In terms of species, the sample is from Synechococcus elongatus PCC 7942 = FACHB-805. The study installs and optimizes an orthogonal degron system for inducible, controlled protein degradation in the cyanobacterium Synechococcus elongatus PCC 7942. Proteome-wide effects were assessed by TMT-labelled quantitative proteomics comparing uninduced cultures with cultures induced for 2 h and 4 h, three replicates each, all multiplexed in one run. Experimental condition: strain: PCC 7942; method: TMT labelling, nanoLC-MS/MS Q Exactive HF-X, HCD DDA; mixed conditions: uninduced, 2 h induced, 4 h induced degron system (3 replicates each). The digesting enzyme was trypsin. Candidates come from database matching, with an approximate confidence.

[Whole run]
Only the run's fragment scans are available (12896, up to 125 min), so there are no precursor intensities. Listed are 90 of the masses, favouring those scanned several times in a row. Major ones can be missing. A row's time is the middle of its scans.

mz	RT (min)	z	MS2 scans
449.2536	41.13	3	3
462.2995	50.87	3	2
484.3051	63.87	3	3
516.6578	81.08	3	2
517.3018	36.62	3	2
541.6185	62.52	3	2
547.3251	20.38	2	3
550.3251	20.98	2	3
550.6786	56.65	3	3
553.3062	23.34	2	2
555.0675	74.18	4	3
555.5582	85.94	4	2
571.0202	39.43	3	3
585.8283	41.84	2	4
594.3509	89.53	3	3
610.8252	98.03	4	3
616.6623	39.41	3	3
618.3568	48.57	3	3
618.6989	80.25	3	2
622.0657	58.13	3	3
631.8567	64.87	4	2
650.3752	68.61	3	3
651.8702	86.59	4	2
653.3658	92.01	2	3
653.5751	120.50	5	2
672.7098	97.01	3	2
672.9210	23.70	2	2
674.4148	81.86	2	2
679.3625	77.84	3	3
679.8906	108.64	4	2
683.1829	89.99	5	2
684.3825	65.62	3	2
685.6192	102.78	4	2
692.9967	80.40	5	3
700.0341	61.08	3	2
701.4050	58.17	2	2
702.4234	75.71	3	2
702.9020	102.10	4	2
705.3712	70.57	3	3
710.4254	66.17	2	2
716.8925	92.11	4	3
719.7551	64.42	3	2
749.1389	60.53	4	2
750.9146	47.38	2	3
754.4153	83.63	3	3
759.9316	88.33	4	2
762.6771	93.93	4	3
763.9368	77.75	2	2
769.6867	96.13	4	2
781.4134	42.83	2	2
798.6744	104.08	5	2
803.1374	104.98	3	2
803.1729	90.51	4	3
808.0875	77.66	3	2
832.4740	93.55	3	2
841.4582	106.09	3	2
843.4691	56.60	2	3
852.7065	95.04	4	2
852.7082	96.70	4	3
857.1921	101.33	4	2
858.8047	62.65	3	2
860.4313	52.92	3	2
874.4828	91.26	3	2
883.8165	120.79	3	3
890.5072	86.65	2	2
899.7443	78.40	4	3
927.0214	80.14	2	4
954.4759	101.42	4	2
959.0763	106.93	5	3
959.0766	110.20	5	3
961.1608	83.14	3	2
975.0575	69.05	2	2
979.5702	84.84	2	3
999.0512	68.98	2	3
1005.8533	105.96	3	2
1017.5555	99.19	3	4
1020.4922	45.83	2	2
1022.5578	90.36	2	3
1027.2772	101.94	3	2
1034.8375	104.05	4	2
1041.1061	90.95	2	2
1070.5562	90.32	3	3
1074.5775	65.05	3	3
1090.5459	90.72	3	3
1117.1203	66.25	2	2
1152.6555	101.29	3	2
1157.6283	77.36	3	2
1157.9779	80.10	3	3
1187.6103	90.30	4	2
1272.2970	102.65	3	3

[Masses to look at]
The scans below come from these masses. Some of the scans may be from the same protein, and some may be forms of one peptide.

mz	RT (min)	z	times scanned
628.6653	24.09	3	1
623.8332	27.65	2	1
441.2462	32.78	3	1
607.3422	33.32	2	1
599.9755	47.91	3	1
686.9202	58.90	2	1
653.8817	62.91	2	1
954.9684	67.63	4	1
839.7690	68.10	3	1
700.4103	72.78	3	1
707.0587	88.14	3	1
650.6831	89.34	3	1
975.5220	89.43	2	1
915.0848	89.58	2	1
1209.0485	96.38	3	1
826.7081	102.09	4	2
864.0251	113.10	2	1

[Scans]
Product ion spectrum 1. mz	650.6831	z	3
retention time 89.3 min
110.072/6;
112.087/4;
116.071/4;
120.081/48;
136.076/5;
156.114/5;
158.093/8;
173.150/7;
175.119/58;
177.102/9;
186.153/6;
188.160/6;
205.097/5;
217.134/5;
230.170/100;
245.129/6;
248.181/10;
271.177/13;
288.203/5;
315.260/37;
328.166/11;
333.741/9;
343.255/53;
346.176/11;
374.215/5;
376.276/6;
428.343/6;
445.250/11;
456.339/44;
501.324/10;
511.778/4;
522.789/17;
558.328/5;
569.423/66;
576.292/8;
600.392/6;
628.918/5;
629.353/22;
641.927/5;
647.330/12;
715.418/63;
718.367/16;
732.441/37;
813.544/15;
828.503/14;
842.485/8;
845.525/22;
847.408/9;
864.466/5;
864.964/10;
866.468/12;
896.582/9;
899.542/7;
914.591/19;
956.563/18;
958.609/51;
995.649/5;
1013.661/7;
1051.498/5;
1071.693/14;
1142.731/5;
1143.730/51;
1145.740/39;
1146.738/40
Sequence: (tmt)-GLTVDLAGFEAAMAAQR (98%)
From: Alanine--tRNA ligase (alaS, Q31PW3)
Assigned peaks: y1 +R = 175.119, y3 +AQ = 374.215, y4 +A = 445.250, y5 +M = 576.292, y6 +A = 647.330, y7 +A = 718.367, y8 +E = 847.408, y10 +GF = 1051.498, b3 +(tmt)-GLT = 501.324, b4 +V = 600.392, b5 +D = 715.418, b6 +L = 828.503, b7 +A = 899.542, b8 +G = 956.563, y1-NH3 = 158.093, imm R-NH3 = 112.087, imm F = 120.081, cleaved tag = 230.170
Probable co-eluting peptide: (tmt)-IILPFTVLR (2+, m/z 650.93): y2 = 288.203, b2 = 456.339, b3 = 569.423, y6 = 732.441, b5 = 813.544, y7 = 845.525, b6 = 914.591, y8 = 958.609, b7 = 1013.661

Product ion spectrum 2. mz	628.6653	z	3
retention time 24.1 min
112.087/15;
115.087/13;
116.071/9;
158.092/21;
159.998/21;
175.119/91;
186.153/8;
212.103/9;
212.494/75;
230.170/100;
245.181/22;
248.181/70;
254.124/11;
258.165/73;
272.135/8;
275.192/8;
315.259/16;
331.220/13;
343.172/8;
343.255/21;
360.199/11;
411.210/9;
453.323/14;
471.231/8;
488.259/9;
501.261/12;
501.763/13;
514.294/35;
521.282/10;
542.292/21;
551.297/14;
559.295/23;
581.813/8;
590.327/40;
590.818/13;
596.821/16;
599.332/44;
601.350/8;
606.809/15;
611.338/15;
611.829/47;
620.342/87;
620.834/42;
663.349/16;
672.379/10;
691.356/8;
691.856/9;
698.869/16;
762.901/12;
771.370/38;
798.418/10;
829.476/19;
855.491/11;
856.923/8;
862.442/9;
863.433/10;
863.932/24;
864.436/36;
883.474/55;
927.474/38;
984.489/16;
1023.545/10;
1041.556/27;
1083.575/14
Sequence: (tmt)-IC(cam)GGGGGGRPNLAQAGGR (99%)
From: Alanine--tRNA ligase (alaS, Q31PW3)
Assigned peaks: y1 +R = 175.119, y4 +AGG = 360.199, y5 +Q = 488.259, y6 +A = 559.295, y7 +L = 672.379, y9 +PN = 883.474, y16^2 = 691.356, y17^2 +C(cam) = 771.370, b1 +(tmt)-I = 343.255, b9^2 = 501.261, b11^2 +PN = 606.809, b12^2 +L = 663.349, b13^2 +A = 698.869, b14^2 +Q = 762.901, b15^2 +A = 798.418, y1-NH3 = 158.092, y3-NH3 = 272.135, y4-NH3 = 343.172, y5-NH3 = 471.231, b3-H2O = 542.292, b9-NH3 = 984.489, a1 = 315.259, imm R-NH3 = 112.087, cleaved tag = 230.170, b9^2 isotope = 501.763, y16^2 isotope = 691.856

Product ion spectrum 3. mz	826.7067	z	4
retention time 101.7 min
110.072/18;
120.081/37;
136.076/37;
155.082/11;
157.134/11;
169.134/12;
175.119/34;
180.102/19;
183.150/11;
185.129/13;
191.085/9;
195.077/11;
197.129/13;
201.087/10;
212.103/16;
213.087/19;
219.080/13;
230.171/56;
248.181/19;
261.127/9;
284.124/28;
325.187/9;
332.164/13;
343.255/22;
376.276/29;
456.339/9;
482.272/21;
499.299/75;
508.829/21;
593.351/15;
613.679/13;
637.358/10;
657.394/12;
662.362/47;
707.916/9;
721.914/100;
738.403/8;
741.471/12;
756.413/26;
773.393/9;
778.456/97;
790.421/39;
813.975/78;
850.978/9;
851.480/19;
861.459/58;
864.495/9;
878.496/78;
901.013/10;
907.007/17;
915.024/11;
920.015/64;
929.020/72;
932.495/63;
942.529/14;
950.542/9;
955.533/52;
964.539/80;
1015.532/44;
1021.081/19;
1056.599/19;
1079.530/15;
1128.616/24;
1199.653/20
Sequence: (tmt)-LIGIDRPFTAEIAETAIALM(ox)AAQYPNLR (99%)
From: Alanine--tRNA ligase (alaS, Q31PW3)
Assigned peaks: y1 +R = 175.119, y4 +PNL = 499.299, y5 +Y = 662.362, y6 +Q = 790.421, y7 +A = 861.459, y8 +A = 932.495, y9 +M(ox) = 1079.530, b1 +(tmt)-L = 343.255, b2 +I = 456.339, b5 +GID = 741.471, b10^2 = 657.394, b11^2 +E = 721.914, b12^2 +I = 778.456, b13^2 +A = 813.975, b14^2 +E = 878.496, b15^2 +T = 929.020, b16^2 +A = 964.539, b17^2 +I = 1021.081, b18^2 +A = 1056.599, y4-NH3 = 482.272, y6-NH3 = 773.393, y9-CH4SO = 1015.532, y10-CH4SO = 1128.616, y11-CH4SO = 1199.653, b15-H2O^2 = 920.015, b16-H2O^2 = 955.533, int(IA-CO) = 157.134, int(IA) = 185.129, int(M(ox)A-CO) = 191.085, int(AE) = 201.087, int(PN) = 212.103, int(M(ox)A) = 219.080, int(LM(ox)) = 261.127, int(PNL) = 325.187, int(ALM(ox)) = 332.164, imm F = 120.081, imm Y = 136.076, cleaved tag = 230.171

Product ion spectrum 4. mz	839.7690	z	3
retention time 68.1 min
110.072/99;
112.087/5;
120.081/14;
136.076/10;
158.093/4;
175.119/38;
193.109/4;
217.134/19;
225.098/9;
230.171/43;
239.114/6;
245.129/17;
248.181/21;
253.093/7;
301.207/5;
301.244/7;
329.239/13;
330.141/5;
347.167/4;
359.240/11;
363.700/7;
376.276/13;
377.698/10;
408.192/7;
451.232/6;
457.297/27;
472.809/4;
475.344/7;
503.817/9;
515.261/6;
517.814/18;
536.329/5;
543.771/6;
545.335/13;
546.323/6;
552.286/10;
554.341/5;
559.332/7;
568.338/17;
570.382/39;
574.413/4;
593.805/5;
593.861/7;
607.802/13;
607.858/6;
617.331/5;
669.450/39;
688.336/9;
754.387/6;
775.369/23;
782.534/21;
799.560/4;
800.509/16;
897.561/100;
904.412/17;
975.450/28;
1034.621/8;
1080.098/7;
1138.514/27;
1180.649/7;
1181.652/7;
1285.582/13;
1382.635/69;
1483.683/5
Sequence: (tmt)-VQIVLDHTPFYAESGGQVGDR (99%)
From: Alanine--tRNA ligase (alaS, Q31PW3)
Assigned peaks: y1 +R = 175.119, y3 +GD = 347.167, y7 = 688.336, y8 +S = 775.369, y9 +E = 904.412, y10 +A = 975.450, y11 +Y = 1138.514, y12 +F = 1285.582, y13 +P = 1382.635, y14 +T = 1483.683, b1 +(tmt)-V = 329.239, b2 +Q = 457.297, b3 +I = 570.382, b4 +V = 669.450, b5 +L = 782.534, b6 +D = 897.561, b7 +H = 1034.621, b7^2 = 517.814, b8^2 +T = 568.338, y1-NH3 = 158.093, y3-NH3 = 330.141, b8-H2O^2 = 559.332, b9-H2O^2 = 607.858, a1 = 301.244, int(PF-CO) = 217.134, int(DH-CO) = 225.098, int(HT) = 239.114, int(PF) = 245.129, int(DH) = 253.093, int(PFY) = 408.192, imm H = 110.072, imm R-NH3 = 112.087, imm F = 120.081, imm Y = 136.076, cleaved tag = 230.171

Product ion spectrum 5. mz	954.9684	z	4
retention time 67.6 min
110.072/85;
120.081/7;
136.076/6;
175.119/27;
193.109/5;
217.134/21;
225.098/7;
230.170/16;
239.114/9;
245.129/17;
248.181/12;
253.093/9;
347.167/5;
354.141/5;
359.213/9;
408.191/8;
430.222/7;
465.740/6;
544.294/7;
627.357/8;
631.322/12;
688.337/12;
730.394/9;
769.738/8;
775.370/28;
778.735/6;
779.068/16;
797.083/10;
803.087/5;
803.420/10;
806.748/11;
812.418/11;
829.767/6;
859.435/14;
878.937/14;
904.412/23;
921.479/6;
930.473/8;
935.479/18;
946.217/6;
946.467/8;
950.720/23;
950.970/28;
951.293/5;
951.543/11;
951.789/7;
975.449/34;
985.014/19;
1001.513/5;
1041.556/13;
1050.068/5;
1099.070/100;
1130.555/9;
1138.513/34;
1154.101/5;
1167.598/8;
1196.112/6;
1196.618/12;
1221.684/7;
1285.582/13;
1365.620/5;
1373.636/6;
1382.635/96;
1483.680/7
Relative to scan 4, the neutral mass is about 1299.56 Da heavier. Recurring here: scan 4's y7, y8, y9, y10, y11, y12, y13 and y14. Shifted by that mass, divided by the ion's charge: that scan's b7^2 to 1167.598 (b20^2 here).
Sequence: (tmt)-EGQSVEAAEAGDRVQIVLDHTPFYAESGGQVGDR (99%)
From: Alanine--tRNA ligase (alaS, Q31PW3)
Assigned peaks: y1 +R = 175.119, y3 +GD = 347.167, y7 = 688.337, y8 +S = 775.370, y9 +E = 904.412, y10 +A = 975.449, y11 +Y = 1138.513, y12 +F = 1285.582, y13 +P = 1382.635, y14 +T = 1483.680, b1 +(tmt)-E = 359.213, b3 +GQ = 544.294, b4 +S = 631.322, b5 +V = 730.394, b6 +E = 859.435, b7 +A = 930.473, b8 +A = 1001.513, b9 +E = 1130.555, b12 +AGD = 1373.636, b15^2 +RVQ = 878.937, b16^2 +I = 935.479, b17^2 +V = 985.014, b18^2 +L = 1041.556, b19^2 +D = 1099.070, b20^2 +H = 1167.598, b20^3 = 778.735, b21^3 +T = 812.418, y13-NH3 = 1365.620, precursor-NH3^4 = 950.720, int(PF-CO) = 217.134, int(DH-CO) = 225.098, int(HT) = 239.114, int(PF) = 245.129, int(DH) = 253.093, int(DHT) = 354.141, int(PFY) = 408.191, imm H = 110.072, imm F = 120.081, imm Y = 136.076, cleaved tag = 230.170, b20^3 isotope = 779.068, precursor-NH3^4 isotope = 950.970

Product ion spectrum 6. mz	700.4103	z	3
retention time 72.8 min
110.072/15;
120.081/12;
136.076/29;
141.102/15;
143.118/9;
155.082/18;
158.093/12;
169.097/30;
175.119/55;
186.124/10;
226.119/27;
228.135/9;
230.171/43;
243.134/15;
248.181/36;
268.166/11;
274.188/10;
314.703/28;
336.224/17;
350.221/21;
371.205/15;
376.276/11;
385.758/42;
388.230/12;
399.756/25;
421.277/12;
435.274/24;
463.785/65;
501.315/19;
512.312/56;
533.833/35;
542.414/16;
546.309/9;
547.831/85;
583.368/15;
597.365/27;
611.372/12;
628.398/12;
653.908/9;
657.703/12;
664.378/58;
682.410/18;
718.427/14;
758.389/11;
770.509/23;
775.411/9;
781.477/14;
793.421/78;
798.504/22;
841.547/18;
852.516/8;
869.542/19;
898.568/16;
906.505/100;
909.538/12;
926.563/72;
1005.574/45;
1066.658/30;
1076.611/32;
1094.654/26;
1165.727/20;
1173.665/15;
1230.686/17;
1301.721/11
Sequence: (tmt)-RIEAVAGPAVLEYLNVR (99%)
From: Alanine--tRNA ligase (alaS, Q31PW3)
Assigned peaks: y1 +R = 175.119, y2 +V = 274.188, y3 +N = 388.230, y4 +L = 501.315, y5 +Y = 664.378, y6 +E = 793.421, y7 +L = 906.505, y8 +V = 1005.574, y9 +A = 1076.611, y10 +P = 1173.665, y11 +G = 1230.686, y12 +A = 1301.721, b3 +(tmt)-RIE = 628.398, b3^2 = 314.703, b4^2 +A = 350.221, b5 +V = 798.504, b5^2 = 399.756, b6 +A = 869.542, b6^2 = 435.274, b7 +G = 926.563, b7^2 = 463.785, b8^2 +P = 512.312, b9 +A = 1094.654, b9^2 = 547.831, b10^2 +V = 597.365, b11^2 +L = 653.908, b12^2 +E = 718.427, y1-NH3 = 158.093, y3-NH3 = 371.205, y6-H2O = 775.411, b3-NH3 = 611.372, b4-NH3 = 682.410, b5-NH3 = 781.477, b6-NH3 = 852.516, b7-NH3 = 909.538, a5 = 770.509, a6 = 841.547, a7 = 898.568, a9 = 1066.658, int(PA-CO) = 141.102, int(GP) = 155.082, int(PA) = 169.097, int(AGP) = 226.119, int(LN) = 228.135, int(IE) = 243.134, int(PAV) = 268.166, imm Y = 136.076, cleaved tag = 230.171

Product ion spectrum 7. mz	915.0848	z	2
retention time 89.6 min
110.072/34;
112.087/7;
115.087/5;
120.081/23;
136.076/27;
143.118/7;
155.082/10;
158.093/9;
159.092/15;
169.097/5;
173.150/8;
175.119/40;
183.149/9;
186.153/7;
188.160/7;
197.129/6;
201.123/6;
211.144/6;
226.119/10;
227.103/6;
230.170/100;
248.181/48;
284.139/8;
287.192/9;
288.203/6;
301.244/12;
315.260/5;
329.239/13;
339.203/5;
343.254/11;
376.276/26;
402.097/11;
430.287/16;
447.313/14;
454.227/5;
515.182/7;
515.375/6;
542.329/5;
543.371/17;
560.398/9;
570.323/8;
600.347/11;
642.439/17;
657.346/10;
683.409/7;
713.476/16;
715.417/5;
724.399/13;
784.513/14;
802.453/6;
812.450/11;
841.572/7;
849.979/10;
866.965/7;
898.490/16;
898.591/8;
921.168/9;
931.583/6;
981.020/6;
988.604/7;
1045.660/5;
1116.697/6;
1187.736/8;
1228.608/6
Sequence: (tmt)-VTLVAAFGPAIIAK(tmt) (99%)
From: Alanine--tRNA ligase (alaS, Q31PW3)
Assigned peaks: y1 +K(tmt) = 376.276, y2 +A = 447.313, y3 +I = 560.398, y6 +PAI = 841.572, y7 +G = 898.591, y8 +F = 1045.660, y9 +A = 1116.697, y10 +A = 1187.736, b1 +(tmt)-V = 329.239, b2 +T = 430.287, b3 +L = 543.371, b4 +V = 642.439, b5 +A = 713.476, b6 +A = 784.513, b7 +F = 931.583, b8 +G = 988.604, a1 = 301.244, a3 = 515.375, int(GPA) = 226.119, int(GPAI) = 339.203, imm F = 120.081, cleaved tag = 230.170

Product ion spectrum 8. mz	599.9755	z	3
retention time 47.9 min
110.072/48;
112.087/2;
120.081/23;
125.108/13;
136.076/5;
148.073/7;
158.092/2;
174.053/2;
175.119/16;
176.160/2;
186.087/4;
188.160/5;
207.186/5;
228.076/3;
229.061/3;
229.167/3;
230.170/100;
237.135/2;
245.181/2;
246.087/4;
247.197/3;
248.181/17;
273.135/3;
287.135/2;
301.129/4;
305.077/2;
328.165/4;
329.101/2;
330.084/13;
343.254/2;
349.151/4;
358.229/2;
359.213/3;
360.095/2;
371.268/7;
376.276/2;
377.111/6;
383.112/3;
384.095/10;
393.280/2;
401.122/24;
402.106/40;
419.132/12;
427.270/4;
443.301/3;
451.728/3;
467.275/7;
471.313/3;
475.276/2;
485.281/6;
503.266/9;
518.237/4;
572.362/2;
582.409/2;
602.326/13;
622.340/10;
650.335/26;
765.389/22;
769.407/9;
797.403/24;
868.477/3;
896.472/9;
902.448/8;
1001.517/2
Sequence: (tmt)-ESGFFVHYGQIER (99%)
From: Alanine--tRNA ligase (alaS, Q31PW3)
Assigned peaks: y1 +R = 175.119, y5 = 602.326, y6 +Y = 765.389, y7 +H = 902.448, y7^2 = 451.728, y8 +V = 1001.517, b1 +(tmt)-E = 359.213, b3 +SG = 503.266, b4 +F = 650.335, b5 +F = 797.403, b6 +V = 896.472, y1-NH3 = 158.092, y2-NH3 = 287.135, a3 = 475.276, a4 = 622.340, a5 = 769.407, a6 = 868.477, int(YGQ) = 349.151, imm H = 110.072, imm R-NH3 = 112.087, imm F = 120.081, imm Y = 136.076, cleaved tag = 230.170

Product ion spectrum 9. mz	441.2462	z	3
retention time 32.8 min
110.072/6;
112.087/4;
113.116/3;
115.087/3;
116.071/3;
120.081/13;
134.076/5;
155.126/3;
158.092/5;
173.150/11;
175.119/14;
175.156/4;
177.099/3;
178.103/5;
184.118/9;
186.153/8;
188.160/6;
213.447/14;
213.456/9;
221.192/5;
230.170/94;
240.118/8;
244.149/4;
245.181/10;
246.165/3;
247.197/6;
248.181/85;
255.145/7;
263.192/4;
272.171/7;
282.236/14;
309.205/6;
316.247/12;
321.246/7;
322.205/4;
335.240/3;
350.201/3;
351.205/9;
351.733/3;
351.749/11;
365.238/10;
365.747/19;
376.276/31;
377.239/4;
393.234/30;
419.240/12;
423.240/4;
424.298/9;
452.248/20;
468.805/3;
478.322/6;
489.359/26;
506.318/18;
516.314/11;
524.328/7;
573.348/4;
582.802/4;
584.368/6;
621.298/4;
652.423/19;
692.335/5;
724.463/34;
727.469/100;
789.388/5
Sequence: (tmt)-FRPASDFPR (90%)
From: Uncharacterized protein (Synpcc7942_1304, Q31NN5)
Assigned peaks: y1 +R = 175.119, y2 +P = 272.171, y3 +F = 419.240, y5 +SD = 621.298, y6 +A = 692.335, y7 +P = 789.388, b1 +(tmt)-F = 377.239, b6^2 = 452.248, y1-NH3 = 158.092, y2-NH3 = 255.145, b2-NH3 = 516.314, imm R-NH3 = 112.087, imm F = 120.081, cleaved tag = 230.170

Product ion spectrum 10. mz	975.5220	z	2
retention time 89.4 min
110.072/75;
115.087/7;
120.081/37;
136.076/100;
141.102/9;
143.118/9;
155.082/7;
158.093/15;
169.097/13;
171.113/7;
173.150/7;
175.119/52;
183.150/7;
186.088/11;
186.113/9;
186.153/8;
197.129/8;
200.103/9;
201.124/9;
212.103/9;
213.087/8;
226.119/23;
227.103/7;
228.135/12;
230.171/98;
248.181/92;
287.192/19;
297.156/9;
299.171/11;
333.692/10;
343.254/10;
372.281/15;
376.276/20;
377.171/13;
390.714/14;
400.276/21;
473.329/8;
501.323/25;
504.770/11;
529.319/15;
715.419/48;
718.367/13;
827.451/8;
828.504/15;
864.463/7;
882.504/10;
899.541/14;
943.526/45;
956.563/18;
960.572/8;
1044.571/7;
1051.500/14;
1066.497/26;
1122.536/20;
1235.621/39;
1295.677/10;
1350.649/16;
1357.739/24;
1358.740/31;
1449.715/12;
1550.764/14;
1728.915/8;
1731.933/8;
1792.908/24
Same neutral mass as scan 1, in a different charge state and at about the same time. The peaks in common include that scan's b3, b5, b6, b7, b8, y1, y7 and y10.
Sequence: (tmt)-GLTVDLAGFEAAMAAQR (99%)
From: Alanine--tRNA ligase (alaS, Q31PW3)
Assigned peaks: y1 +R = 175.119, y7 = 718.367, y10 +GFE = 1051.500, y11 +A = 1122.536, y12 +L = 1235.621, y13 +D = 1350.649, y14 +V = 1449.715, y15 +T = 1550.764, b1 +(tmt)-G = 287.192, b2 +L = 400.276, b3 +T = 501.323, b5 +VD = 715.419, b6 +L = 828.504, b7 +A = 899.541, b8 +G = 956.563, y1-NH3 = 158.093, a2 = 372.281, a3 = 473.329, imm F = 120.081, cleaved tag = 230.171

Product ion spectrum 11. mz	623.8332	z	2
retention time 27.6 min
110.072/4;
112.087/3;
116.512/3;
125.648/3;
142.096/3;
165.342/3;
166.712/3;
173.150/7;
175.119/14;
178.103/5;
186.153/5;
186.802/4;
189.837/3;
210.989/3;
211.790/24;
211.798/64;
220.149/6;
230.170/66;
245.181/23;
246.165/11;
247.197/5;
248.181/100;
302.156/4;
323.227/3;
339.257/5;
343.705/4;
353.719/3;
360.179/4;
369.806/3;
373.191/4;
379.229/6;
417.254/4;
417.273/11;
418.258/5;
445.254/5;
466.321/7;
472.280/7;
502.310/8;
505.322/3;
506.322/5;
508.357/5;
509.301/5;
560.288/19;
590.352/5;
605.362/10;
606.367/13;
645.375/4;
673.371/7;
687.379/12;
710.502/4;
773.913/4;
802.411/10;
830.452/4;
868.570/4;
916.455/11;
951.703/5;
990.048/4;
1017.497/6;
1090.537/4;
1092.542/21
Sequence: (tmt)-TNDIENVGR (90%)
From: Alanine--tRNA ligase (alaS, Q31PW3)
Assigned peaks: y1 +R = 175.119, y6 = 687.379, b3 +(tmt)-TND = 560.288, b4 +I = 673.371, b5 +E = 802.411, b6 +N = 916.455, a4 = 645.375, imm R-NH3 = 112.087, cleaved tag = 230.170

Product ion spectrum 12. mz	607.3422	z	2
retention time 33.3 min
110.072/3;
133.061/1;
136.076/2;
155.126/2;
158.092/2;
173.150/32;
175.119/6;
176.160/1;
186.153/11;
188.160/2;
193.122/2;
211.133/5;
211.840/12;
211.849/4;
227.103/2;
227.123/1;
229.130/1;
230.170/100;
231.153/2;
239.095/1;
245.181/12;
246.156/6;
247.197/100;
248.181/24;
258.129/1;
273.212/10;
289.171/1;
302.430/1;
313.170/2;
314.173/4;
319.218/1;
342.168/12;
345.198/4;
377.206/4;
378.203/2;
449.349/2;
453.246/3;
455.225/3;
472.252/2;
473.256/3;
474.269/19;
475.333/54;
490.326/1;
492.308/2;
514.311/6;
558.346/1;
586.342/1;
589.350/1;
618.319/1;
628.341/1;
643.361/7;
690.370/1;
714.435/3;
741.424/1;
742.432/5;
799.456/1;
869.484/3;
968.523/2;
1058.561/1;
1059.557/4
Sequence: (tmt)-DQIGVPEAR (90%)
From: Alanine--tRNA ligase (alaS, Q31PW3)
Assigned peaks: y1 +R = 175.119, y2 +A = 246.156, y4 +PE = 472.252, y6 +GV = 628.341, y7 +I = 741.424, y8 +Q = 869.484, b1 +(tmt)-D = 345.198, b2 +Q = 473.256, b3 +I = 586.342, b4 +G = 643.361, b5 +V = 742.432, b7 +PE = 968.523, y1-NH3 = 158.092, y2-NH3 = 229.130, y4-NH3 = 455.225, a3 = 558.346, a5 = 714.435, cleaved tag = 230.170

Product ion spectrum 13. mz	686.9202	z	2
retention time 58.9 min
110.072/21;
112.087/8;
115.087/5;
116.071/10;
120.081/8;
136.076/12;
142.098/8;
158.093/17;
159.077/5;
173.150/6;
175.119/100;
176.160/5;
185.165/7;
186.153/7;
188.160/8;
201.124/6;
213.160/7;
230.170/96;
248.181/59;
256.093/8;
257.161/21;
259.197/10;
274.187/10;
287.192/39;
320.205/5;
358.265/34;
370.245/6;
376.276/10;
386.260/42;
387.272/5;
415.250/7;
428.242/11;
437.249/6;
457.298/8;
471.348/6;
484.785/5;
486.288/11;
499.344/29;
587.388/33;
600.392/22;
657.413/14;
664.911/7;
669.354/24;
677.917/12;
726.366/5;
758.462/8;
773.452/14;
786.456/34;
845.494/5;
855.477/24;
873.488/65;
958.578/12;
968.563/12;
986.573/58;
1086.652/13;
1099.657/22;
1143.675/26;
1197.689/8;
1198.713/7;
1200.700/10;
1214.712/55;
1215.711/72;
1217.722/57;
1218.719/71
Sequence: (tmt)-GVLTGESLIVR (99%)
From: Alanine--tRNA ligase (alaS, Q31PW3)
Assigned peaks: y1 +R = 175.119, y2 +V = 274.187, y3 +I = 387.272, y5 +SL = 587.388, y7 +GE = 773.452, y10 +VLT = 1086.652, b1 +(tmt)-G = 287.192, b2 +V = 386.260, b3 +L = 499.344, b4 +T = 600.392, b5 +G = 657.413, b6 +E = 786.456, b7 +S = 873.488, b8 +L = 986.573, b9 +I = 1099.657, y1-NH3 = 158.093, y2-NH3 = 257.161, y3-NH3 = 370.245, b7-H2O = 855.477, b8-H2O = 968.563, a1 = 259.197, a2 = 358.265, a3 = 471.348, a6 = 758.462, a7 = 845.494, a8 = 958.578, precursor-H2O^2 = 677.917, int(TG) = 159.077, int(VL-CO) = 185.165, int(SL) = 201.124, int(VL) = 213.160, imm R-NH3 = 112.087, cleaved tag = 230.170

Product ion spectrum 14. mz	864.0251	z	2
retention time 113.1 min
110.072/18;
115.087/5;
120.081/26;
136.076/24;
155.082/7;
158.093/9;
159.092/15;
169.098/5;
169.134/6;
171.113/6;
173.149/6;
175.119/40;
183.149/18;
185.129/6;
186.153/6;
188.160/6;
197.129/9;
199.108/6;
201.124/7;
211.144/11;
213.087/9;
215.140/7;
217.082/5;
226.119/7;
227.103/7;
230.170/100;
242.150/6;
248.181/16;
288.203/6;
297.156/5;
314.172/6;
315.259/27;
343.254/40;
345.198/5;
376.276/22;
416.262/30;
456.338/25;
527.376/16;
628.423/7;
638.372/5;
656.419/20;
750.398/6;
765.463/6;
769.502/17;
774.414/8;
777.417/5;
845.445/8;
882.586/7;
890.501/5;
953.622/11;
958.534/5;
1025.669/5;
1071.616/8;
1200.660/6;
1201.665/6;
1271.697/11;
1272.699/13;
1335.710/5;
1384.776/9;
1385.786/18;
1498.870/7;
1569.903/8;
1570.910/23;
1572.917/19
Sequence: (tmt)-LLAELLAAATDQIR (90%)
From: Alanine--tRNA ligase (alaS, Q31PW3)
Assigned peaks: y1 +R = 175.119, y2 +I = 288.203, y3 +Q = 416.262, y7 = 774.414, y8 +A = 845.445, y9 +L = 958.534, y10 +L = 1071.616, y11 +E = 1200.660, y12 +A = 1271.697, y13 +L = 1384.776, b1 +(tmt)-L = 343.254, b2 +L = 456.338, b3 +A = 527.376, b4 +E = 656.419, b5 +L = 769.502, b6 +L = 882.586, b7 +A = 953.622, y1-NH3 = 158.093, a1 = 315.259, a4 = 628.423, int(LAE) = 314.172, cleaved tag = 230.170, y11 isotope = 1201.665, y12 isotope = 1272.699

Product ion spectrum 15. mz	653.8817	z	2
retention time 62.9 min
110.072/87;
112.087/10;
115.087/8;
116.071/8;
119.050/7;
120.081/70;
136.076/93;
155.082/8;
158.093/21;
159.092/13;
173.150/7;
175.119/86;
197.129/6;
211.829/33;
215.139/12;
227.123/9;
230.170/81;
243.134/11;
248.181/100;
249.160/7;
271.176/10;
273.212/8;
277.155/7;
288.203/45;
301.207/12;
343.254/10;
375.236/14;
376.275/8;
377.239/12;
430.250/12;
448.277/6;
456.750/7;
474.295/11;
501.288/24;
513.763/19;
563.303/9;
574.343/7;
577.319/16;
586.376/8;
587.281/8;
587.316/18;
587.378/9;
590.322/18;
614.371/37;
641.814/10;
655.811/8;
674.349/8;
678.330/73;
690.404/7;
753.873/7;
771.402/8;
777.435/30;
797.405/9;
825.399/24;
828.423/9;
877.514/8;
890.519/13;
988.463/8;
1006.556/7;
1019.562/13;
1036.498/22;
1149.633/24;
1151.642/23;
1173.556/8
Sequence: (tmt)-AEAIYLELR (99%)
From: Uncharacterized protein (Synpcc7942_1304, Q31NN5)
Assigned peaks: y1 +R = 175.119, y2 +L = 288.203, y7 = 877.514, y8 +E = 1006.556, b1 +(tmt)-A = 301.207, b2 +E = 430.250, b3 +A = 501.288, b4 +I = 614.371, b5 +Y = 777.435, b6 +L = 890.519, b7 +E = 1019.562, y1-NH3 = 158.093, y2-NH3 = 271.176, a1 = 273.212, a4 = 586.376, imm R-NH3 = 112.087, imm Y = 136.076, cleaved tag = 230.170

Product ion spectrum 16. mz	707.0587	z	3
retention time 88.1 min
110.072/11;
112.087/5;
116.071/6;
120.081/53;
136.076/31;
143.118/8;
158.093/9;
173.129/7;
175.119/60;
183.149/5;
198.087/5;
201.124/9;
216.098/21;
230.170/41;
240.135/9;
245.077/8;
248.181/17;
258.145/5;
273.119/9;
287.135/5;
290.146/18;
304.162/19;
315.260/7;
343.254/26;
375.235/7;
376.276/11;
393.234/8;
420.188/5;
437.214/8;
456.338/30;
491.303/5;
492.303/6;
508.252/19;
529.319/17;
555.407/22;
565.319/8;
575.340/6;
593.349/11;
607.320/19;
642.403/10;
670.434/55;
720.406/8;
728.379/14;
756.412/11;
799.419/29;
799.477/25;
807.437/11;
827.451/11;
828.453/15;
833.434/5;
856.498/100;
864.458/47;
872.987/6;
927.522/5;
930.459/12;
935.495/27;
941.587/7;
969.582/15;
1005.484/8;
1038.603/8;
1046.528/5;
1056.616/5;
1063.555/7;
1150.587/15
Sequence: (tmt)-LIVDEGISQAGSLVAFDR (99%)
From: Alanine--tRNA ligase (alaS, Q31PW3)
Assigned peaks: y1 +R = 175.119, y2 +D = 290.146, y3 +F = 437.214, y4 +A = 508.252, y5 +V = 607.320, y5^2 = 304.162, y6 +L = 720.406, y7 +S = 807.437, y8 +G = 864.458, y9 +A = 935.495, y10 +Q = 1063.555, y11 +S = 1150.587, b1 +(tmt)-L = 343.254, b2 +I = 456.338, b3 +V = 555.407, b4 +D = 670.434, b5 +E = 799.477, b6 +G = 856.498, b7 +I = 969.582, b8 +S = 1056.616, y1-NH3 = 158.093, y2-NH3 = 273.119, y3-NH3 = 420.188, y10-NH3 = 1046.528, b8-H2O = 1038.603, a1 = 315.260, a7 = 941.587, int(IS-CO) = 173.129, int(SQ-H2O) = 198.087, int(IS) = 201.124, int(SQ) = 216.098, int(GIS-H2O) = 240.135, int(DE) = 245.077, int(GIS) = 258.145, int(SQA) = 287.135, imm R-NH3 = 112.087, imm F = 120.081, cleaved tag = 230.170

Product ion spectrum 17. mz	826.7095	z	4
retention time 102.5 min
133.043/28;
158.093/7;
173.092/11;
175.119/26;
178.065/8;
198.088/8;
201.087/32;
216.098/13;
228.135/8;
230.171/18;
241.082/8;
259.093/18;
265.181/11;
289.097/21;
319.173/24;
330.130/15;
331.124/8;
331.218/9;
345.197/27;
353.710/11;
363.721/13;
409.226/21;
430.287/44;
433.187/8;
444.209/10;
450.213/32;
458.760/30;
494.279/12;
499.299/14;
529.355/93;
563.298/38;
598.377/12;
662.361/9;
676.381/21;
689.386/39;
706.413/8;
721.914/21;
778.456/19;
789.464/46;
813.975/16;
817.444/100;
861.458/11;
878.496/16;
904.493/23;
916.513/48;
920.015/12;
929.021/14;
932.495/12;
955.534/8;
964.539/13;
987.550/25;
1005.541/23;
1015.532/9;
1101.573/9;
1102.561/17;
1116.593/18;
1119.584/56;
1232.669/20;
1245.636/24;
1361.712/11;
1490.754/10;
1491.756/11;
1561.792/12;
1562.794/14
Same precursor as scan 3. Recurring here: that scan's b14^2, b15^2, b16^2, y1, y4, y5, y7 and y8.
Sequence: (tmt)-LIGIDRPFTAEIAETAIALM(ox)AAQYPNLR (90%)
From: Alanine--tRNA ligase (alaS, Q31PW3)
Assigned peaks: y1 +R = 175.119, y4 +PNL = 499.299, y5 +Y = 662.361, y7 +AQ = 861.458, y8 +A = 932.495, b11^2 = 721.914, b12^2 +I = 778.456, b13^2 +A = 813.975, b14^2 +E = 878.496, b15^2 +T = 929.021, b16^2 +A = 964.539, y1-NH3 = 158.093, y9-CH4SO = 1015.532, b15-H2O^2 = 920.015, b16-H2O^2 = 955.534, cleaved tag = 230.171
Probable co-eluting peptide: (tmt)-TVVC(cam)QVAEEINTDLIIMGSR (3+, m/z 826.44): y3 = 319.173, b2 = 430.287, y4 = 450.213, b3 = 529.355, y5 = 563.298, y6 = 676.381, b4 = 689.386, y7 = 789.464, b5 = 817.444, y8 = 904.493, b6 = 916.513, b7 = 987.550, y9 = 1005.541, b8 = 1116.593, y10 = 1119.584, y11 = 1232.669, b9 = 1245.636, y12 = 1361.712, y13 = 1490.754, y14 = 1561.792

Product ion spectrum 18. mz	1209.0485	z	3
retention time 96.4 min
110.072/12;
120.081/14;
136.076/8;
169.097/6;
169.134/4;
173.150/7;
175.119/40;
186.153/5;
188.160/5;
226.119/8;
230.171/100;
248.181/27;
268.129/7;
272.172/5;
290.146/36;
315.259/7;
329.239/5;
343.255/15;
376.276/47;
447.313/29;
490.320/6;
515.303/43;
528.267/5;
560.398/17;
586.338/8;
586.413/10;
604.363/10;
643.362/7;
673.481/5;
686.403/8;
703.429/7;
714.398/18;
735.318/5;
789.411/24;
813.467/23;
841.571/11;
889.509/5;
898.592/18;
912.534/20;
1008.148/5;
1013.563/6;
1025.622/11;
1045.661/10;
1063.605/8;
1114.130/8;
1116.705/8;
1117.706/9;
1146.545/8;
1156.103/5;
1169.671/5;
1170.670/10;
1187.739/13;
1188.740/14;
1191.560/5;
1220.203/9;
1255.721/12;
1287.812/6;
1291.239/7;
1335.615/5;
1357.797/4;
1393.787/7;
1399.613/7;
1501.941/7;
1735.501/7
Against scan 7, this peptide measures about 1795.97 Da heavier. Recurring here: that scan's y1, y2, y3, y6, y7, y8, y9 and y10.
Sequence: (tmt)-LGDAGAVVLGSSPEEGK(tmt)VTLVAAFGPAIIAK(tmt) (99%)
From: Alanine--tRNA ligase (alaS, Q31PW3)
Assigned peaks: y1 +K(tmt) = 376.276, y2 +A = 447.313, y3 +I = 560.398, y4 +I = 673.481, y6 +PA = 841.571, y7 +G = 898.592, y8 +F = 1045.661, y9 +A = 1116.705, y10 +A = 1187.739, b1 +(tmt)-L = 343.255, b3 +GD = 515.303, b4 +A = 586.338, b5 +G = 643.362, b6 +A = 714.398, b7 +V = 813.467, b8 +V = 912.534, b9 +L = 1025.622, b11 +GS = 1169.671, b17^2 = 1013.563, a1 = 315.259, a6 = 686.403, int(PA) = 169.097, int(GPA) = 226.119, imm F = 120.081, cleaved tag = 230.171, y9 isotope = 1117.706, y10 isotope = 1188.740

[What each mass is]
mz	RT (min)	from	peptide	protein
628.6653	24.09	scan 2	(tmt)-IC(cam)GGGGGGRPNLAQAGGR	alaS
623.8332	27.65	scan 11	(tmt)-TNDIENVGR	alaS
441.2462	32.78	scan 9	(tmt)-FRPASDFPR	Uncharacterized protein (Q31NN5)
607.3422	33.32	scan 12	(tmt)-DQIGVPEAR	alaS
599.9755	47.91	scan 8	(tmt)-ESGFFVHYGQIER	alaS
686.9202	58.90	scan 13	(tmt)-GVLTGESLIVR	alaS
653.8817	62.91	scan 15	(tmt)-AEAIYLELR	Uncharacterized protein (Q31NN5)
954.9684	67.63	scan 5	(tmt)-EGQSVEAAEAGDRVQIVLDHTPFYAESGGQVGDR	alaS
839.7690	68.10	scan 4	(tmt)-VQIVLDHTPFYAESGGQVGDR	alaS
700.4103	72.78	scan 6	(tmt)-RIEAVAGPAVLEYLNVR	alaS
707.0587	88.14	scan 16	(tmt)-LIVDEGISQAGSLVAFDR	alaS
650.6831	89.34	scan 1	(tmt)-GLTVDLAGFEAAMAAQR	alaS
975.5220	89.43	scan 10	(tmt)-GLTVDLAGFEAAMAAQR	alaS
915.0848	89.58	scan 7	(tmt)-VTLVAAFGPAIIAK(tmt)	alaS
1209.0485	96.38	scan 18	(tmt)-LGDAGAVVLGSSPEEGK(tmt)VTLVAAFGPAIIAK(tmt)	alaS
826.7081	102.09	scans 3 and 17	(tmt)-LIGIDRPFTAEIAETAIALM(ox)AAQYPNLR	alaS
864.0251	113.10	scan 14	(tmt)-LLAELLAAATDQIR	alaS

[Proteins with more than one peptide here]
- Scans 1, 2, 3, 4, 5, 6, 7, 8, 10, 11, 12, 13, 14, 16, 17 and 18: 14 peptides of Alanine--tRNA ligase (alaS, Q31PW3). These scans cover residues 73-81, 141-149, 315-342, 369-382, 408-424, 472-516, 523-535, 572-589, 690-706, 793-823 and 837-854 of its 876 residues.
- Scans 9 and 15: 2 peptides of Uncharacterized protein (Synpcc7942_1304, Q31NN5). These scans cover residues 13-21 and 31-39 of its 190 residues.